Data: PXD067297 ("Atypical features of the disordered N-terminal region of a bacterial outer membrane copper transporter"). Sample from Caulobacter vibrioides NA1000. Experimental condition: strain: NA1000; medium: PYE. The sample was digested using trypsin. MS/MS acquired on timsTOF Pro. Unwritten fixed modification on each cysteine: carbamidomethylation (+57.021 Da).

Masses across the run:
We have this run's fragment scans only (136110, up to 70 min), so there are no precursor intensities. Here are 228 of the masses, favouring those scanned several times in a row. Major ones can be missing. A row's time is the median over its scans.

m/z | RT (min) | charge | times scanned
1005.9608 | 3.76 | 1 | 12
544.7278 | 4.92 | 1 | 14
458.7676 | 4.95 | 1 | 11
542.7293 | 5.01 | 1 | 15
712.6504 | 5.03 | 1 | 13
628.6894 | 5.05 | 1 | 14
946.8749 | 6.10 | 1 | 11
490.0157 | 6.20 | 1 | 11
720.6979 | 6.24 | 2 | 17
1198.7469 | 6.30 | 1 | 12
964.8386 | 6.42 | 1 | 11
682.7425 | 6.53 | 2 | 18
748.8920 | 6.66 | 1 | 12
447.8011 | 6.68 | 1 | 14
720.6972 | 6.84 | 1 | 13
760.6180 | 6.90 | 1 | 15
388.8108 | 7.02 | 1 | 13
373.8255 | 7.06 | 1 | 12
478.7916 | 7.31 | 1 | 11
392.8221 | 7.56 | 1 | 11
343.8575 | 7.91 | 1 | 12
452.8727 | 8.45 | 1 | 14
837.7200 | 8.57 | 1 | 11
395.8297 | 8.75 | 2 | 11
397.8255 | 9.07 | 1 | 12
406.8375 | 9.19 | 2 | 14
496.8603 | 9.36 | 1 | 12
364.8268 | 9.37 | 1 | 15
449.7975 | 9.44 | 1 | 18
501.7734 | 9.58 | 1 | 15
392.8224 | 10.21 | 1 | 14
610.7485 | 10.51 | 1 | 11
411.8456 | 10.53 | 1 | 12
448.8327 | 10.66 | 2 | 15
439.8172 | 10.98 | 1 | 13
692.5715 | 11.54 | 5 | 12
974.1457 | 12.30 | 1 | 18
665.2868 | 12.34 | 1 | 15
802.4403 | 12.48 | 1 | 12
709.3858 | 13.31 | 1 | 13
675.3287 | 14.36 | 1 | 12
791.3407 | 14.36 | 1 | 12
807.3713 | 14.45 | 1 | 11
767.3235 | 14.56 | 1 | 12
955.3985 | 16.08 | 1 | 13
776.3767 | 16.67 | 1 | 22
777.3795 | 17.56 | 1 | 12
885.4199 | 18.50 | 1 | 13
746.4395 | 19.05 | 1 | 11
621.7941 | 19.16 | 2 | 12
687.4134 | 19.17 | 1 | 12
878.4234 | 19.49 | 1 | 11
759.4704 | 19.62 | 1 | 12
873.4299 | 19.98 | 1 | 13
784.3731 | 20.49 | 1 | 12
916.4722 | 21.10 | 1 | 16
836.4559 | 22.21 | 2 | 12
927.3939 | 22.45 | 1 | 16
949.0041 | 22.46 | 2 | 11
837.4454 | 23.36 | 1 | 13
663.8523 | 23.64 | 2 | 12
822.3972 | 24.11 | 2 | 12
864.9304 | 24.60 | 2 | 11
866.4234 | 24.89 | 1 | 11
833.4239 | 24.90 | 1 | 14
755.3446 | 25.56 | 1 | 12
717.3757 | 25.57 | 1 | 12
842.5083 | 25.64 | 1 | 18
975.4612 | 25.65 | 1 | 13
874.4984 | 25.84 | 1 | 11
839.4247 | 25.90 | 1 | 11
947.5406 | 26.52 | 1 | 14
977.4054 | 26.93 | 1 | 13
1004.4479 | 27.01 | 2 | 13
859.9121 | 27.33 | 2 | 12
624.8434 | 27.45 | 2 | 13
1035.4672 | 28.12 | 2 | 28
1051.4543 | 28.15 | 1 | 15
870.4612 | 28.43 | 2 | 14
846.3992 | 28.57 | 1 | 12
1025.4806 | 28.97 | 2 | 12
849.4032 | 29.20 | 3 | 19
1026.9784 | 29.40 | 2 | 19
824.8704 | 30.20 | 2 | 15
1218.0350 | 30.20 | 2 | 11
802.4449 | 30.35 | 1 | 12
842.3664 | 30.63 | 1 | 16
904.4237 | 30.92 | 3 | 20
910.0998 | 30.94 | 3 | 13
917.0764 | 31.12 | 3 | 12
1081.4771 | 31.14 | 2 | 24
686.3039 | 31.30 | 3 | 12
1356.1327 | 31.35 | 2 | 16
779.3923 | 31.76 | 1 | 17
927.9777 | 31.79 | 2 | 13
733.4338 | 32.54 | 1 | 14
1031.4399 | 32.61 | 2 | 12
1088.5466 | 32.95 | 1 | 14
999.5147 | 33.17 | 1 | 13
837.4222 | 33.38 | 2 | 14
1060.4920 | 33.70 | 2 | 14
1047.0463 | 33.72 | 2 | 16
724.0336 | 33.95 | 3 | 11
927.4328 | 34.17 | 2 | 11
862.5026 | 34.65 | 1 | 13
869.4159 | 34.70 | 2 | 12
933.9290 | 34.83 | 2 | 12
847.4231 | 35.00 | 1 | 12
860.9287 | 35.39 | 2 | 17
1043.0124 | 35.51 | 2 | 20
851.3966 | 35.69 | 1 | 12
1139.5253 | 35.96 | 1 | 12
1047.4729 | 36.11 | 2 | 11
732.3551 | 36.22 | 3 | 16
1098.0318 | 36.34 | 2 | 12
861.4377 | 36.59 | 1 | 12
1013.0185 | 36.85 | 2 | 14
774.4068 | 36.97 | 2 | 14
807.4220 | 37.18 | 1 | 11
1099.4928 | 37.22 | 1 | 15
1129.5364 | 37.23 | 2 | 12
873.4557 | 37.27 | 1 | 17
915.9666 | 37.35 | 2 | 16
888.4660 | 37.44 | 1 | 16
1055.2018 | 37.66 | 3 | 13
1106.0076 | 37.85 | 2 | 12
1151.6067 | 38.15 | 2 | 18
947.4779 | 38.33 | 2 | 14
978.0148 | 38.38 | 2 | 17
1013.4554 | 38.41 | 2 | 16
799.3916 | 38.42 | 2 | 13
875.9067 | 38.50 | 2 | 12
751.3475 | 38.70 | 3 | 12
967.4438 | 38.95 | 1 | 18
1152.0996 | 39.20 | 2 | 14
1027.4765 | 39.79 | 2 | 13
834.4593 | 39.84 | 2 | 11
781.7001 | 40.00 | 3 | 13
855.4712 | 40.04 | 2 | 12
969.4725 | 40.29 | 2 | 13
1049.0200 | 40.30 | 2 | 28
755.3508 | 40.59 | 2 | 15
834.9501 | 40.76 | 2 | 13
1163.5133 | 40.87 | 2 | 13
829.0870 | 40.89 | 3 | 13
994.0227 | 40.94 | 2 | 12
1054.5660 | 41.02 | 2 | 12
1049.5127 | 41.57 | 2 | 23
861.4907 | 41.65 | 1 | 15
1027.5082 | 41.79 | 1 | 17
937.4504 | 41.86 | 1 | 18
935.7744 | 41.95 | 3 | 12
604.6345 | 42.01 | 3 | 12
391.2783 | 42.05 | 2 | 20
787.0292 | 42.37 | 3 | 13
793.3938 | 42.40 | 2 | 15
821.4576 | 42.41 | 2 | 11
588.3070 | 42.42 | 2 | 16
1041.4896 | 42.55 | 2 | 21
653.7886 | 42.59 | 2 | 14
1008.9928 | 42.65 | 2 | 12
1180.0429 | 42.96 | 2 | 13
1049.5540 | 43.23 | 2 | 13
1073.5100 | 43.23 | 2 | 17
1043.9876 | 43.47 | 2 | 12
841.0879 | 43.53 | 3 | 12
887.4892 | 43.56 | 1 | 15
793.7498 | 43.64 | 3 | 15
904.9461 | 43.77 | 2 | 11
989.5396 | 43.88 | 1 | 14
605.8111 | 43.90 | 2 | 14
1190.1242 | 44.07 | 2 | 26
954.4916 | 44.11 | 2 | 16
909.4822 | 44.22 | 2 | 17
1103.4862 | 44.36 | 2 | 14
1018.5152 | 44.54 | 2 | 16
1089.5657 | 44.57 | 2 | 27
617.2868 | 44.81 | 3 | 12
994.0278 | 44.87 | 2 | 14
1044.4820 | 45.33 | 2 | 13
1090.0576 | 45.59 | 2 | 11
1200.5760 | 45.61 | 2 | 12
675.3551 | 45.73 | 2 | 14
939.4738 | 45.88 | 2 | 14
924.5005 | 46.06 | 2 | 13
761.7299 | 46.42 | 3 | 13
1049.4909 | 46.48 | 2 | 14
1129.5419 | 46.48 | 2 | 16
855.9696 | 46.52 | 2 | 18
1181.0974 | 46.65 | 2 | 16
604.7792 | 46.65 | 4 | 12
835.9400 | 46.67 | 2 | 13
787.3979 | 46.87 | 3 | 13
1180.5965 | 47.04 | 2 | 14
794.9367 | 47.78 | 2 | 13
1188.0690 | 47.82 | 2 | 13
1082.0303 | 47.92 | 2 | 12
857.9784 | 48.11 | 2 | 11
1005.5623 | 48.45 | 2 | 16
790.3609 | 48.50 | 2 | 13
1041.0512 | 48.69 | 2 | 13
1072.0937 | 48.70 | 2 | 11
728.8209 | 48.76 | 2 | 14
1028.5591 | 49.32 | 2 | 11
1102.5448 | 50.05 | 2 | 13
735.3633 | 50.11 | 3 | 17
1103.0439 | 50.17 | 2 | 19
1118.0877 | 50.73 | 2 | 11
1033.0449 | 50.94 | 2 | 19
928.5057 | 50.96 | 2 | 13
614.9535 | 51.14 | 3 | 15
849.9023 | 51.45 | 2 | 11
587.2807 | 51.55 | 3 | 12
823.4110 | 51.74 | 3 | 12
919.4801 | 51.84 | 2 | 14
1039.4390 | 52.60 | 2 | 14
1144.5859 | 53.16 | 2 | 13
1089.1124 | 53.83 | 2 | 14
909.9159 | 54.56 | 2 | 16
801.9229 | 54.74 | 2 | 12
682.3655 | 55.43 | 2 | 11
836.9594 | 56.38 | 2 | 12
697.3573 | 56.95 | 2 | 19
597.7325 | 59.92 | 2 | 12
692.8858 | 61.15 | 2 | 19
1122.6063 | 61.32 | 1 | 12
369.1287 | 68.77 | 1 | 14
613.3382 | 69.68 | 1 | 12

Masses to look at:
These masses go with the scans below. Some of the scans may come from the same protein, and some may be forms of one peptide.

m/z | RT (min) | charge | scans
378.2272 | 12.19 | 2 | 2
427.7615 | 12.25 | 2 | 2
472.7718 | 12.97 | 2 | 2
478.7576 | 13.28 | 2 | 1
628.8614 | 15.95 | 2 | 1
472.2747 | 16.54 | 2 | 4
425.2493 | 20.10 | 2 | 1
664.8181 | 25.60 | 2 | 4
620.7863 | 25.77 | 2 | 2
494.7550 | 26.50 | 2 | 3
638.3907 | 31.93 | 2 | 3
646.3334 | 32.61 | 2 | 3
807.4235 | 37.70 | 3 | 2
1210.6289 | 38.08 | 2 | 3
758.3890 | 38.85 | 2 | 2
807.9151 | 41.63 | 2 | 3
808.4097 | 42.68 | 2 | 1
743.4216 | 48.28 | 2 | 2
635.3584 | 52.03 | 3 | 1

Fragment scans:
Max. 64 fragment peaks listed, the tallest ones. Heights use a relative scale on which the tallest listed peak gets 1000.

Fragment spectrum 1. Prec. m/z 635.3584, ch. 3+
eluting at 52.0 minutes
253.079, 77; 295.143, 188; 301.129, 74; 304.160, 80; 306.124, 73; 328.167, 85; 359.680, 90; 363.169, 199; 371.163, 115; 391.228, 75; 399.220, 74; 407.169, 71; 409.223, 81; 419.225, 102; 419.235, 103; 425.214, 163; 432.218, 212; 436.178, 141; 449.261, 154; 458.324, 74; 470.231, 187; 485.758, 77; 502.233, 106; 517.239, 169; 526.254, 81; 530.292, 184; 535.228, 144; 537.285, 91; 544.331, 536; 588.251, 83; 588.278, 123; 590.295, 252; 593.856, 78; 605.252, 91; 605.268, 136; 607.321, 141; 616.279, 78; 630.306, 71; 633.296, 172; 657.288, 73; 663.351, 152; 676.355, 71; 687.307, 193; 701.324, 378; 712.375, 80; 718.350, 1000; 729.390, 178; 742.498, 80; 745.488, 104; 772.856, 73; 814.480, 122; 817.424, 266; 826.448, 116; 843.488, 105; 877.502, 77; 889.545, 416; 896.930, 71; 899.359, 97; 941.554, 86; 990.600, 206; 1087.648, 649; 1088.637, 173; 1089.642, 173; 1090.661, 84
Annotation: 363.17 -> internal AYAG, 419.23 -> b4, 517.24 -> internal PTFGN, 544.33 -> y10^2, 590.30 -> b6, 593.86 -> y11^2, 701.32 -> b7-NH3, 718.35 -> b7, 817.42 -> b8, 889.55 -> y8, 990.60 -> y9, 1087.65 -> y10
Call: IAYAGNQVPTFGNLVLVK
Match confidence: 0.90
Protein: Cell division protein DipM (dipM, A0A0H3C9Q9)

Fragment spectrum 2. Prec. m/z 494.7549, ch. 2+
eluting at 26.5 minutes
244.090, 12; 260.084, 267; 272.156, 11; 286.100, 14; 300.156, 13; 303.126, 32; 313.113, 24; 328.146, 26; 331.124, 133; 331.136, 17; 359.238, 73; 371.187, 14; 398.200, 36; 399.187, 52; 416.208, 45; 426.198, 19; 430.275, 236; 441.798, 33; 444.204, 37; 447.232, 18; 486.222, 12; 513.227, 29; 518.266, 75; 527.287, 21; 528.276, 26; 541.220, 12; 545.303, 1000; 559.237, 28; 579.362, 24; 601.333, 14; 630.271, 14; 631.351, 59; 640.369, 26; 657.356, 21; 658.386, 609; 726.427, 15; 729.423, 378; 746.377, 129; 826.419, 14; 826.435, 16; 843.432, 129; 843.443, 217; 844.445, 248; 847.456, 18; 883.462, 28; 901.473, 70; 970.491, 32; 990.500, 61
Annotation: 244.09 -> internal GDA, 260.08 -> b3, 300.16 -> internal DAL, 313.11 -> b4-H2O, 331.12 -> b4, 359.24 -> y3, 426.20 -> b5-H2O, 430.28 -> y4, 444.20 -> b5, 527.29 -> y5-H2O, 528.28 -> y5-NH3, 541.22 -> b6-H2O, 545.30 -> y5, 559.24 -> b6, 630.27 -> b7, 640.37 -> y6-H2O, 658.39 -> y6, 729.42 -> y7, 826.44 -> y8-H2O, 844.45 -> y8, 883.46 -> y9-H2O, 901.47 -> y9
Call: SGDALDAIAR
Match confidence: 0.99
Protein: Cell division protein DipM (dipM, A0A0H3C9Q9)

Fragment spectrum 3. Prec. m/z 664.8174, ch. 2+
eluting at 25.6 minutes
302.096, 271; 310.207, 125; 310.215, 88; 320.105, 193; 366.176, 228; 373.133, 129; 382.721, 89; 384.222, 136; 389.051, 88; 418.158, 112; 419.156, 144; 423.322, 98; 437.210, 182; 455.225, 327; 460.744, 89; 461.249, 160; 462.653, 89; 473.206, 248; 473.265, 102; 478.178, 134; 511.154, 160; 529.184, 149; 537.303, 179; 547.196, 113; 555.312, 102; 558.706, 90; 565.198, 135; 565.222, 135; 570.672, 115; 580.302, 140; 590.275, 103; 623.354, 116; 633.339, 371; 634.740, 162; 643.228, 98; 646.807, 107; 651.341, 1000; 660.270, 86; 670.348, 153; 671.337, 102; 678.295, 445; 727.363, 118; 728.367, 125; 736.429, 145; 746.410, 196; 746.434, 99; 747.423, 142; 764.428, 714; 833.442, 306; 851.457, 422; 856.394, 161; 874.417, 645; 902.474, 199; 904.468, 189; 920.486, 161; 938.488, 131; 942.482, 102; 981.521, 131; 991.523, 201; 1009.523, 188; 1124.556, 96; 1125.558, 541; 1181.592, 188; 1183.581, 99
Annotation: 302.10 -> y3-H2O, 320.11 -> y3, 373.13 -> y4-H2O, 437.21 -> b5-H2O, 455.23 -> b5, 478.18 -> y5, 547.20 -> y6-H2O, 555.31 -> internal PVLSSA, 623.35 -> a7, 633.34 -> b7-H2O, 651.34 -> b7, 678.30 -> y7, 736.43 -> a8, 746.41 -> b8-H2O, 764.43 -> b8, 833.44 -> b9-H2O, 851.46 -> b9, 856.39 -> y9-H2O, 874.42 -> y9, 920.49 -> b10-H2O, 938.49 -> b10, 991.52 -> b11-H2O, 1009.52 -> b11, 1124.56 -> b12, 1181.59 -> b13
Call: APQGTPVLSSADGE
Match confidence: 0.99
Protein: Cell division protein DipM (dipM, A0A0H3C9Q9)

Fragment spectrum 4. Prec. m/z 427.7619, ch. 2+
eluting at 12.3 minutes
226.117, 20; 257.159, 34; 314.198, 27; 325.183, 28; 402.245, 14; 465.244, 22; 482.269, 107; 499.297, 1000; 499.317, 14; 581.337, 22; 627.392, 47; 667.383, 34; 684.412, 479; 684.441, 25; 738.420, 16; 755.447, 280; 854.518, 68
Annotation: 226.12 -> internal PQ, 257.16 -> y2-NH3, 314.20 -> y5^2, 325.18 -> internal PQV, 402.25 -> y3, 482.27 -> y4-NH3, 499.30 -> y4, 581.34 -> b6, 627.39 -> y5, 667.38 -> y6-NH3, 684.41 -> y6, 738.42 -> y7-NH3, 755.45 -> y7, 854.52 -> prec
Call: VAGKPQVR
Match confidence: 0.99
Protein: Cell division protein DipM (dipM, A0A0H3C9Q9)

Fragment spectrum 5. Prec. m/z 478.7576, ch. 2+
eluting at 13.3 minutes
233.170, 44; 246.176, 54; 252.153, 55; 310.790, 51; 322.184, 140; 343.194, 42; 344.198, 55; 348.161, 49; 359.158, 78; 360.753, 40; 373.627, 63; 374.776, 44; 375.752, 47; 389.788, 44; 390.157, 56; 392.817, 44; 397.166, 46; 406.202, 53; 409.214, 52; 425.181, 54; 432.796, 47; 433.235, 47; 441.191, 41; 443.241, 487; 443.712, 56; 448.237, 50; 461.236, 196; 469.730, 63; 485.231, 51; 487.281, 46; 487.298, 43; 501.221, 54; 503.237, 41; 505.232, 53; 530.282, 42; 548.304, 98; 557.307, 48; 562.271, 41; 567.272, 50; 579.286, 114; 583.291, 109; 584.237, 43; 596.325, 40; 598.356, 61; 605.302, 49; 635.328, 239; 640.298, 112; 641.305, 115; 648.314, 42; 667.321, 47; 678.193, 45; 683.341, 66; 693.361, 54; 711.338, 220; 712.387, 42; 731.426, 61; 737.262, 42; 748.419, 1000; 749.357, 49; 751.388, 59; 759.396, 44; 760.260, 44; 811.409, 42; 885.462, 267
Annotation: 246.18 -> y2, 322.18 -> b3, 343.19 -> y3-NH3, 390.16 -> internal SSTN, 409.21 -> b4, 443.24 -> y8^2, 530.28 -> y5-H2O, 548.30 -> y5, 579.29 -> b6-H2O, 635.33 -> y6, 683.34 -> a7, 711.34 -> b7, 748.42 -> y7, 885.46 -> y8
Call: AHLSSTNVK
Match confidence: 0.95
Protein: Cell division protein DipM (dipM, A0A0H3C9Q9)

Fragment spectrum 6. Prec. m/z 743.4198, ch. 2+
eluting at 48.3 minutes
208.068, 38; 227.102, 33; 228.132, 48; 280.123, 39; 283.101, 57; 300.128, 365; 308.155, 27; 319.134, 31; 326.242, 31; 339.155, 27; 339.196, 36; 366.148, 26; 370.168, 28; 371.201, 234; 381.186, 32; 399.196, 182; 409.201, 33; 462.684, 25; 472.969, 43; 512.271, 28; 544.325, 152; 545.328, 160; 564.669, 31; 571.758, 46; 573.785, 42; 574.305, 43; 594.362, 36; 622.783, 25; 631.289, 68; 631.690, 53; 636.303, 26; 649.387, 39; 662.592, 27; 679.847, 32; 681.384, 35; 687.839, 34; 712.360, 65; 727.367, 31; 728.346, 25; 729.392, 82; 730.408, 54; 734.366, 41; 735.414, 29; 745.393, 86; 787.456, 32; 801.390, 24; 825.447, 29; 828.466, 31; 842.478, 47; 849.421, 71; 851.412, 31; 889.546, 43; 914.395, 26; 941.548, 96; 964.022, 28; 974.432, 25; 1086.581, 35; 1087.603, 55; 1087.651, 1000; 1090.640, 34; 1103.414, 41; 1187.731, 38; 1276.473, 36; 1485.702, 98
Annotation: 228.13 -> internal QV, 283.10 -> b3-NH3, 300.13 -> b3, 326.24 -> internal LVL, 371.20 -> a4, 381.19 -> b4-H2O, 399.20 -> b4, 544.33 -> y10^2, 801.39 -> b8, 889.55 -> y8, 1087.65 -> y10
Call: GNQVPTFGNLVLVK
Match confidence: 0.50
Protein: Cell division protein DipM (dipM, A0A0H3C9Q9), if the peptide is right

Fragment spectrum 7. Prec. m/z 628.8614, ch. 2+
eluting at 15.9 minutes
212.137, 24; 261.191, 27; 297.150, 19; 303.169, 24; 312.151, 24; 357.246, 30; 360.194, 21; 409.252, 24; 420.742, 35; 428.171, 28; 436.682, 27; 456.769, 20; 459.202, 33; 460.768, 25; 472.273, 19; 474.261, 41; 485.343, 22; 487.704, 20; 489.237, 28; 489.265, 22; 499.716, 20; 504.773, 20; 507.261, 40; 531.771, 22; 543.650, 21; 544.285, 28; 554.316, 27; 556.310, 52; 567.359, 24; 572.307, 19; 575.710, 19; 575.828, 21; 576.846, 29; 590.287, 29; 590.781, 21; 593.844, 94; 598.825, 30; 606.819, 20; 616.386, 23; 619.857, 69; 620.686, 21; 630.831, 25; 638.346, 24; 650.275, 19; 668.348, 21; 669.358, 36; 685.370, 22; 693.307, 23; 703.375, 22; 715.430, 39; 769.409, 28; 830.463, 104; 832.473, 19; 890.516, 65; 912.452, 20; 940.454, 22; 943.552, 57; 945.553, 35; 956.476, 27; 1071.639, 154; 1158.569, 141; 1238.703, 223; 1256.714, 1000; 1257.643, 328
Annotation: 297.15 -> b3-NH3, 357.25 -> y3, 409.25 -> b4-H2O, 472.27 -> y8^2, 485.34 -> y4, 619.86 -> prec-H2O^2, 715.43 -> y6, 830.46 -> y7, 943.55 -> y8, 1071.64 -> y9, 1256.71 -> prec
Call: ANKLDTEKPLK
Match confidence: 0.90
Protein: Cell division protein DipM (dipM, A0A0H3C9Q9)

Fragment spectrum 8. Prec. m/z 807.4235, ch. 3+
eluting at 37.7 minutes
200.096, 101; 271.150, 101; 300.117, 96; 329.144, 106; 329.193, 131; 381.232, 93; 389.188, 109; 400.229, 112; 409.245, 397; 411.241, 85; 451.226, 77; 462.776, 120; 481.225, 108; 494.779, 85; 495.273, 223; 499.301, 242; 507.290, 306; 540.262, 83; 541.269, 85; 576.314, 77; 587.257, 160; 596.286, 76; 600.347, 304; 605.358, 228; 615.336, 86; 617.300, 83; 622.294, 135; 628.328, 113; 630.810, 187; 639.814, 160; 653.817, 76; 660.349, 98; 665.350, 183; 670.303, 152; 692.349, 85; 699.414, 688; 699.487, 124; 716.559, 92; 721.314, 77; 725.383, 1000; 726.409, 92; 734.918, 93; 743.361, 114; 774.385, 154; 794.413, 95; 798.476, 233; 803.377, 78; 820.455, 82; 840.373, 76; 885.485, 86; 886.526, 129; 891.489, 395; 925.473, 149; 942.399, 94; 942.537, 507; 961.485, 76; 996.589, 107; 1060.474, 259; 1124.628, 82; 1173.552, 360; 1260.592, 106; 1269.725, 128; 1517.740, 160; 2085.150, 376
Annotation: 300.12 -> b3-H2O, 329.19 -> y3, 400.23 -> y4, 499.30 -> y5, 587.26 -> b6, 600.35 -> y6, 615.34 -> y13^2, 670.30 -> b7-H2O, 699.41 -> y7, 798.48 -> y8, 942.54 -> y10, 1060.47 -> b11-H2O, 1124.63 -> y12-H2O, 1173.55 -> b12-H2O, 1260.59 -> b13-H2O, 1517.74 -> b16-H2O
Call: TSEPATTSTTTLSVTGSVVTVAGPR
Match confidence: 0.90
Protein: Cell division protein DipM (dipM, A0A0H3C9Q9)

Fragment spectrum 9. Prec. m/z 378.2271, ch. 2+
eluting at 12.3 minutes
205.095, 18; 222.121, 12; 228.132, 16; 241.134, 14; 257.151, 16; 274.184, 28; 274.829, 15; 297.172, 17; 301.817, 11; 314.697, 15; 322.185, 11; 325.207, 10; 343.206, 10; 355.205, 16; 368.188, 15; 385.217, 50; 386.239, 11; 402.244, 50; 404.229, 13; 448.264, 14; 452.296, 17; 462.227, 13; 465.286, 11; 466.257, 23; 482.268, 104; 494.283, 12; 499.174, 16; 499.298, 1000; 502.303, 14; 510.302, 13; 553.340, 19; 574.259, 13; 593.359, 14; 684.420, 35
Compared with scan 4, this peptide measures about 99.07 Da lighter. The peaks in common include that scan's y3, y4 and y6. Shifted by that mass: that scan's b6 to 482.27 (b5 here).
Annotation: 228.13 -> internal QV, 274.18 -> y2, 385.22 -> y3-NH3, 402.24 -> y3, 482.27 -> b5, 499.30 -> y4, 684.42 -> y6
Call: AGKPQVR
Match confidence: 0.90
Protein: Cell division protein DipM (dipM, A0A0H3C9Q9)

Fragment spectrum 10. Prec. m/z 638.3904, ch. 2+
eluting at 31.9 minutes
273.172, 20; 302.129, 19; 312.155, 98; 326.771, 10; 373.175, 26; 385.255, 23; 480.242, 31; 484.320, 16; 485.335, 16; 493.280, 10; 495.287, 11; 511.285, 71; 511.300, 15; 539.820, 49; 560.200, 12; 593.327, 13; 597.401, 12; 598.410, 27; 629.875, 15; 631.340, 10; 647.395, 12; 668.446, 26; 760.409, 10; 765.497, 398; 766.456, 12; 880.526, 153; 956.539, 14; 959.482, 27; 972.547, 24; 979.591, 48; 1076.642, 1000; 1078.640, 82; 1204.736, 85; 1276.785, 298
Annotation: 312.16 -> internal PVD, 385.26 -> y3, 480.24 -> internal PVDPA, 484.32 -> y4, 493.28 -> b5-H2O, 511.29 -> b5, 593.33 -> internal PVDPAL, 597.40 -> y5, 629.88 -> prec-NH3^2, 668.45 -> y6, 765.50 -> y7, 880.53 -> y8, 979.59 -> y9, 1076.64 -> y10, 1204.74 -> y11
Call: AKPVDPALVLPR
Match confidence: 0.99
Protein: Cell division protein DipM (dipM, A0A0H3C9Q9)

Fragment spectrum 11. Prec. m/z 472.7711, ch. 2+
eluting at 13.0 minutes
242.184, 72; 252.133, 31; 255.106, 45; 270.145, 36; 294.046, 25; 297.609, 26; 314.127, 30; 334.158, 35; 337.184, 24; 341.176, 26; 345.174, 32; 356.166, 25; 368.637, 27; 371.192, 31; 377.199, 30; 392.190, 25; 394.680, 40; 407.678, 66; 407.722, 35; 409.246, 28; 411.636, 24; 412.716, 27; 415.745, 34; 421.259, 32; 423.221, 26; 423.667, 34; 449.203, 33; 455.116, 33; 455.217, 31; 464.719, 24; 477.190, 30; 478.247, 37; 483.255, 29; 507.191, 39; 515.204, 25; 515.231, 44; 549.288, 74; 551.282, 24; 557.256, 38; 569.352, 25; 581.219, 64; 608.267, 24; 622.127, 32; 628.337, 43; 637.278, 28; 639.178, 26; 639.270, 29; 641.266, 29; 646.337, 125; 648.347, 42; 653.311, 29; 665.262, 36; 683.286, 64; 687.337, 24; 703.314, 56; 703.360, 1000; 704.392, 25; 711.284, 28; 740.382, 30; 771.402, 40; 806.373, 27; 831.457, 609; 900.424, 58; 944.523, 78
Annotation: 242.18 -> b2, 252.13 -> internal PAT-H2O, 270.15 -> internal PAT, 371.19 -> internal PATT, 377.20 -> y3, 407.72 -> y8-NH3^2, 478.25 -> y4, 549.29 -> y5, 628.34 -> y6-H2O, 646.34 -> y6, 703.36 -> y7, 831.46 -> y8
Call: IKGPATTQ(deam)K
Match confidence: 0.98
Protein: Cell division protein DipM (dipM, A0A0H3C9Q9)

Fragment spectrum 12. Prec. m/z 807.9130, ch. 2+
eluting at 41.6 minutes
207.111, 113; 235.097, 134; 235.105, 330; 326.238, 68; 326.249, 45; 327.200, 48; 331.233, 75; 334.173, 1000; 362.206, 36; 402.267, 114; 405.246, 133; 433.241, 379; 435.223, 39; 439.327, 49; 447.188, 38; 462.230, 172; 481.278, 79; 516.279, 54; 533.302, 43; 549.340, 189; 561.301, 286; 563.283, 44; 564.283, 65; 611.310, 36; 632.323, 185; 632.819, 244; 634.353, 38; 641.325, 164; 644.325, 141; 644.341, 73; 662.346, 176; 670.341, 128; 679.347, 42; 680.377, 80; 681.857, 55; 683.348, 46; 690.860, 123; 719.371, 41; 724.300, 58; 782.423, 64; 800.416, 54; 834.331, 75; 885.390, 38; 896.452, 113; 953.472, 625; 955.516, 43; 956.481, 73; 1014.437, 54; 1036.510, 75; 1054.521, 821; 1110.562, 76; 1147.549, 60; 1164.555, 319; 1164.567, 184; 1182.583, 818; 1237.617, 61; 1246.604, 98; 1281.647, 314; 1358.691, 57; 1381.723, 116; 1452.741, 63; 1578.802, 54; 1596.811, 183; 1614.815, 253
Annotation: 207.11 -> a2, 235.11 -> b2, 327.20 -> internal VVQ, 331.23 -> y3, 334.17 -> b3, 362.21 -> internal YVV, 402.27 -> y4, 405.25 -> a4, 433.24 -> b4, 533.30 -> a5, 549.34 -> y5, 561.30 -> b5, 632.32 -> y12-H2O^2, 632.82 -> y12-NH3^2, 634.35 -> a6, 641.33 -> y12^2, 644.34 -> b6-H2O, 662.35 -> b6, 680.38 -> y6, 681.86 -> y13-H2O^2, 690.86 -> y13^2, 719.37 -> b7, 896.45 -> y8, 953.47 -> y9, 1036.51 -> y10-H2O, 1054.52 -> y10, 1164.57 -> y11-H2O, 1182.58 -> y11, 1281.65 -> y12, 1614.82 -> prec
Call: AYVVQTGDTMFAIAK
Match confidence: 0.99
Protein: Cell division protein DipM (dipM, A0A0H3C9Q9)

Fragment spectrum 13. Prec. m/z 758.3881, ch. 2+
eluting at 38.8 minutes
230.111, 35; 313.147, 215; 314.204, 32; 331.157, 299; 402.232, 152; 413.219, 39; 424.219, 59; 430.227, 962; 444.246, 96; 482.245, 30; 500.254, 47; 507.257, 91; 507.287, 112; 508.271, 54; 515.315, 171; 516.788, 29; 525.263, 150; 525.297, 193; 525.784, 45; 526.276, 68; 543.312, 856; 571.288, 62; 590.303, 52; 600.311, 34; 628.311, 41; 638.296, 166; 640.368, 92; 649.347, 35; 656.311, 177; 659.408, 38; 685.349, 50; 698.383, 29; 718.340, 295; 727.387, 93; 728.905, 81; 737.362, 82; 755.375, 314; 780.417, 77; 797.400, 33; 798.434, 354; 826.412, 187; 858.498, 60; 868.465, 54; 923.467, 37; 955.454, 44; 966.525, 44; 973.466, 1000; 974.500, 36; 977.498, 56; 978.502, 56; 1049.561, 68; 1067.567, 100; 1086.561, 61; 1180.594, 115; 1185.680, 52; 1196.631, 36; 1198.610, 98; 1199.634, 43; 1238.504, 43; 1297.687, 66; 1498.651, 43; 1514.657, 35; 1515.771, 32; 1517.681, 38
Annotation: 230.11 -> internal TQ, 313.15 -> b3-H2O, 331.16 -> b3, 402.23 -> a4, 424.22 -> internal PGTPA, 430.23 -> b4, 500.25 -> internal PATMV, 515.32 -> a5, 525.26 -> internal PGTPAT, 525.30 -> b5-H2O, 543.31 -> b5, 571.29 -> internal PATMVA, 640.37 -> b6, 718.34 -> y7, 780.42 -> b8-H2O, 798.43 -> b8, 955.45 -> y10-H2O, 966.53 -> b10, 973.47 -> y10, 1049.56 -> b11-H2O, 1067.57 -> b11, 1086.56 -> y11, 1180.59 -> b12-H2O, 1198.61 -> b12, 1297.69 -> b13, 1515.77 -> prec
Call: TTQVIPGTPATMVAE
Match confidence: 0.99
Protein: Cell division protein DipM (dipM, A0A0H3C9Q9)

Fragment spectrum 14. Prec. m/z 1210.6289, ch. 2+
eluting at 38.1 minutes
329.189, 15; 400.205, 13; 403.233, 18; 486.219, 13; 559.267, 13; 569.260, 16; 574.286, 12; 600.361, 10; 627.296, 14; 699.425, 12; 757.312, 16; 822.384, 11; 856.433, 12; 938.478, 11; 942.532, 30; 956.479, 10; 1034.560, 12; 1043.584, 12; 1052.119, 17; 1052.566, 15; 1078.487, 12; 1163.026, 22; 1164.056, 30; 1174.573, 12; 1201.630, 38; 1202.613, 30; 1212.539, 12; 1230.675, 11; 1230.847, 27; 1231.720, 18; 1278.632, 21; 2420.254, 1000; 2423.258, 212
Annotation: 329.19 -> y3, 486.22 -> b5, 569.26 -> b6-H2O, 942.53 -> y10, 1043.58 -> y11, 1078.49 -> b11, 1201.63 -> prec-H2O^2, 2420.25 -> prec
Call: TSEPATTSTTTLSVTGSVVTVAGPR
Match confidence: 0.90
Protein: Cell division protein DipM (dipM, A0A0H3C9Q9)

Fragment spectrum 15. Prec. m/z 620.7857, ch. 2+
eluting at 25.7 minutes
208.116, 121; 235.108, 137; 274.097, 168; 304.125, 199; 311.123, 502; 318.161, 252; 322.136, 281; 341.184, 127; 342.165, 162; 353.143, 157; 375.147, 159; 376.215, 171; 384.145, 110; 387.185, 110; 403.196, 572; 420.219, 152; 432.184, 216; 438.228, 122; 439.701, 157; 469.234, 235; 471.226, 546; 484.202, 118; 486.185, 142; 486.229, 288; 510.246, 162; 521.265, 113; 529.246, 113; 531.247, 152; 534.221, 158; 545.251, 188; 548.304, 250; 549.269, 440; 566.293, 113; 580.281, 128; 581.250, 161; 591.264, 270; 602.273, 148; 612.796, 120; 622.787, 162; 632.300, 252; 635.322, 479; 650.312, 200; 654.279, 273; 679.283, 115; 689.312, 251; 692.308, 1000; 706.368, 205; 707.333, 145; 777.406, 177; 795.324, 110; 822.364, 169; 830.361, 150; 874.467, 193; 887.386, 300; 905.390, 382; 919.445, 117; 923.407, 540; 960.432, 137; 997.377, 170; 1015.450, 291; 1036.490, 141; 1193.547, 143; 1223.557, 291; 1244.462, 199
Annotation: 235.11 -> b2, 304.13 -> b3-H2O, 318.16 -> y3, 322.14 -> b3, 375.15 -> internal TGDT, 387.19 -> internal GDTL, 403.20 -> b4-H2O, 531.25 -> b5-H2O, 549.27 -> b5, 591.26 -> y6, 632.30 -> b6-H2O, 650.31 -> b6, 689.31 -> b7-H2O, 692.31 -> y7, 707.33 -> b7, 822.36 -> b8, 905.39 -> b9-H2O, 919.45 -> y9, 923.41 -> b9, 1036.49 -> b10
Call: AYSVQTGDTLGE
Match confidence: 0.99
Protein: Cell division protein DipM (dipM, A0A0H3C9Q9)

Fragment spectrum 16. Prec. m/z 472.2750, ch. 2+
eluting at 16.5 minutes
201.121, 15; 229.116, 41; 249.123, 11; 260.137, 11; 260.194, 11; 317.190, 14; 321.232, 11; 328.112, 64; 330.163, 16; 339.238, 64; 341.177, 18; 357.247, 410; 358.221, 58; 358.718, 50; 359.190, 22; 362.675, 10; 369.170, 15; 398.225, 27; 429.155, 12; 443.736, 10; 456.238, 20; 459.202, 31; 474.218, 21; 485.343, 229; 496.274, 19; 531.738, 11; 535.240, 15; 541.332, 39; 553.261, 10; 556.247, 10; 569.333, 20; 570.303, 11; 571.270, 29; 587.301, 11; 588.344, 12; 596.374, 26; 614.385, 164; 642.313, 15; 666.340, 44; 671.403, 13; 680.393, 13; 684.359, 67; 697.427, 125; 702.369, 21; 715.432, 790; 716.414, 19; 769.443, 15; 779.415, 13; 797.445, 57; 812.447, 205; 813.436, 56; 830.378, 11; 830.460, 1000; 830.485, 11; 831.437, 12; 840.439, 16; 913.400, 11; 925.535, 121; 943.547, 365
Against scan 7, the neutral mass is about 313.17 Da lighter. The peaks in common include that scan's y3, y4, y6 and y7.
Annotation: 201.12 -> a2, 229.12 -> b2, 260.19 -> y2, 330.16 -> b3, 339.24 -> y3-H2O, 357.25 -> y3, 358.22 -> y6^2, 359.19 -> internal TEK, 459.20 -> b4, 474.22 -> internal DTEK, 485.34 -> y4, 587.30 -> b5, 596.37 -> y5-H2O, 614.39 -> y5, 666.34 -> b6-H2O, 684.36 -> b6, 697.43 -> y6-H2O, 715.43 -> y6, 769.44 -> a7, 779.42 -> b7-H2O, 797.45 -> b7, 812.45 -> y7-H2O, 813.44 -> y7-NH3, 830.46 -> y7, 943.55 -> prec
Call: LDTEKPLK
Match confidence: 0.99
Protein: Cell division protein DipM (dipM, A0A0H3C9Q9)

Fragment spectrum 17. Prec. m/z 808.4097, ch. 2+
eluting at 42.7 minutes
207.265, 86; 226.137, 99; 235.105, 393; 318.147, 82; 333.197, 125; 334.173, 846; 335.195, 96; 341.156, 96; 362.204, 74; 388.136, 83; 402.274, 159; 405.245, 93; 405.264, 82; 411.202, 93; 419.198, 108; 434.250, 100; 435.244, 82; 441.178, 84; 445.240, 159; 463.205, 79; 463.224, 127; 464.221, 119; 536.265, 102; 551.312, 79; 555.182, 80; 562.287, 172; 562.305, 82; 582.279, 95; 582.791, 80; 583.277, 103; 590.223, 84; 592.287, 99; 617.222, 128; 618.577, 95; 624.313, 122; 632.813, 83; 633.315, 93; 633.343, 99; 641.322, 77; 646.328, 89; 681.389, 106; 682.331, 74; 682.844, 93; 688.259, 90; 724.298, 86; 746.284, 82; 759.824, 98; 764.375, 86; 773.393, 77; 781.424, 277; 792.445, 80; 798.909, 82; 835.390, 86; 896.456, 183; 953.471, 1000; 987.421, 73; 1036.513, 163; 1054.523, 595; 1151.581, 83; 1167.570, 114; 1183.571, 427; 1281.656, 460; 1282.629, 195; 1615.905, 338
Against scan 12, the neutral mass is about 0.99 Da heavier. Shared peaks include that scan's b2, b3, y4, y8, y9 and y10. Shifted by that mass: scan 12's b5 to 562.29, y11 to 1183.57, y12 to 1282.63.
Annotation: 235.11 -> b2, 334.17 -> b3, 362.20 -> internal YVV, 402.27 -> y4, 562.29 -> b5, 583.28 -> y11-H2O^2, 592.29 -> y11^2, 632.81 -> y12-H2O^2, 633.32 -> y12-NH3^2, 682.84 -> y13-NH3^2, 764.38 -> y14-NH3^2, 781.42 -> y7, 835.39 -> b8, 896.46 -> y8, 953.47 -> y9, 1036.51 -> y10-H2O, 1054.52 -> y10, 1183.57 -> y11, 1282.63 -> y12
Call: AYVVQ(deam)TGDTMFAIAK
Match confidence: 0.98
Protein: Cell division protein DipM (dipM, A0A0H3C9Q9)

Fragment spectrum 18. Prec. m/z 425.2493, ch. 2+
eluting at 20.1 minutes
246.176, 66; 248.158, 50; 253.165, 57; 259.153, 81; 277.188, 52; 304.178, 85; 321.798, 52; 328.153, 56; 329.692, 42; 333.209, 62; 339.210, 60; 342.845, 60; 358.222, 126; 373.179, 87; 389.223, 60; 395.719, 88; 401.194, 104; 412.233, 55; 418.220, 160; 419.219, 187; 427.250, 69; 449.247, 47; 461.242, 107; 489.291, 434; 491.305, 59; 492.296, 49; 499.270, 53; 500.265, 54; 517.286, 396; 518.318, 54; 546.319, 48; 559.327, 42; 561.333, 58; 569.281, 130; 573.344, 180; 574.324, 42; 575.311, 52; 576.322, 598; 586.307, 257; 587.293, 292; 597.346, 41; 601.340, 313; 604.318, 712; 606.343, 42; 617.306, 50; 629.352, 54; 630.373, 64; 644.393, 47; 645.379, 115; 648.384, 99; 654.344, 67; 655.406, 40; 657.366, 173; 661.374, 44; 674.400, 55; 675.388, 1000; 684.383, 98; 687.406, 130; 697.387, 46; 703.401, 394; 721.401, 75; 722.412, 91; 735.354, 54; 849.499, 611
Annotation: 246.18 -> y2, 304.18 -> b2, 333.21 -> y3, 401.19 -> b3-NH3, 418.22 -> b3, 489.29 -> a4, 499.27 -> b4-H2O, 500.27 -> b4-NH3, 517.29 -> b4, 546.32 -> y5, 576.32 -> a5, 586.31 -> b5-H2O, 587.29 -> b5-NH3, 604.32 -> b5, 675.39 -> y6-H2O, 703.40 -> b6
Call: RFNVSVK
Match confidence: 0.90
Protein: Cell division protein DipM (dipM, A0A0H3C9Q9)

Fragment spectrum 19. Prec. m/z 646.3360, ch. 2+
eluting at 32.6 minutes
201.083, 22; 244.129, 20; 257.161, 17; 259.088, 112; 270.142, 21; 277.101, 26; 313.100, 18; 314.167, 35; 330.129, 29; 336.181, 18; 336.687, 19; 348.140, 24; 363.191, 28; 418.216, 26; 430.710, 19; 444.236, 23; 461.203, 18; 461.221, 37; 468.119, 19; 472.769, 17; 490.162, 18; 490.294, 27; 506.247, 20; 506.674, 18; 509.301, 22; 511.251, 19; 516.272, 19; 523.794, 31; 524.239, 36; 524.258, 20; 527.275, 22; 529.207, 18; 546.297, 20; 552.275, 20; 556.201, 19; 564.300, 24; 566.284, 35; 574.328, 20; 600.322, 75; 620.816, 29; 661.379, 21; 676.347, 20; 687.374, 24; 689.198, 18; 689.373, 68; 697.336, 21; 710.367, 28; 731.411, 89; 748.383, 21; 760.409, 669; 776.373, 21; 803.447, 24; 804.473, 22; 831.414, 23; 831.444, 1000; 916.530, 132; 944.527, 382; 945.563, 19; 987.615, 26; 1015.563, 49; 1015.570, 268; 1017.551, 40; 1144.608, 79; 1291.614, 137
Annotation: 244.13 -> internal TAA, 259.09 -> y2-H2O, 277.10 -> y2, 314.17 -> internal LAE, 330.13 -> y3-H2O, 336.18 -> b6-H2O^2, 348.14 -> y3, 418.22 -> b3, 461.22 -> y4, 472.77 -> b9^2, 564.30 -> b11-NH3^2, 600.32 -> b5-H2O, 661.38 -> a6, 689.37 -> b6, 760.41 -> b7, 803.45 -> a8, 831.44 -> b8, 916.53 -> a9, 944.53 -> b9, 1015.57 -> b10, 1144.61 -> b11
Call: RFNVTAAALAEE
Match confidence: 0.99
Protein: Cell division protein DipM (dipM, A0A0H3C9Q9)

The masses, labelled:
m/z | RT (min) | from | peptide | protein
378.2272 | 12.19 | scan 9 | AGKPQVR | dipM
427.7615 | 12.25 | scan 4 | VAGKPQVR | dipM
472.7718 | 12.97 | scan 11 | IKGPATTQ(deam)K | dipM
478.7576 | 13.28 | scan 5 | AHLSSTNVK | dipM
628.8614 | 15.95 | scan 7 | ANKLDTEKPLK | dipM
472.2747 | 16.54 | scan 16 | LDTEKPLK | dipM
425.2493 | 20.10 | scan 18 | RFNVSVK | dipM
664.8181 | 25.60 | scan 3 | APQGTPVLSSADGE | dipM
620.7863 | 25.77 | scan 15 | AYSVQTGDTLGE | dipM
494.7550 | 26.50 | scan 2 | SGDALDAIAR | dipM
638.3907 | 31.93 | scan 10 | AKPVDPALVLPR | dipM
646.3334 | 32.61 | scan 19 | RFNVTAAALAEE | dipM
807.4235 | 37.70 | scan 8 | TSEPATTSTTTLSVTGSVVTVAGPR | dipM
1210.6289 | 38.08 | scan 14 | TSEPATTSTTTLSVTGSVVTVAGPR | dipM
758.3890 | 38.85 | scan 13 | TTQVIPGTPATMVAE | dipM
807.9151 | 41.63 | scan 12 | AYVVQTGDTMFAIAK | dipM
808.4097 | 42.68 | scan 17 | AYVVQ(deam)TGDTMFAIAK | dipM
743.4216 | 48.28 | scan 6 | GNQVPTFGNLVLVK (only a guess) | dipM, if the peptide is right
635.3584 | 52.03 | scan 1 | IAYAGNQVPTFGNLVLVK | dipM

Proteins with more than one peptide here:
- Scans 1, 2, 3, 4, 5, 7, 8, 9, 10, 11, 12, 13, 14, 15, 16, 17, 18 and 19: 16 peptides of Cell division protein DipM (dipM, A0A0H3C9Q9). These scans cover residues 116-123, 127-136, 172-198, 227-241, 270-294, 322-332, 337-357, 361-367, 510-541, 551-559 and 598-609 of its 609 residues. Scan 6 may belong here too.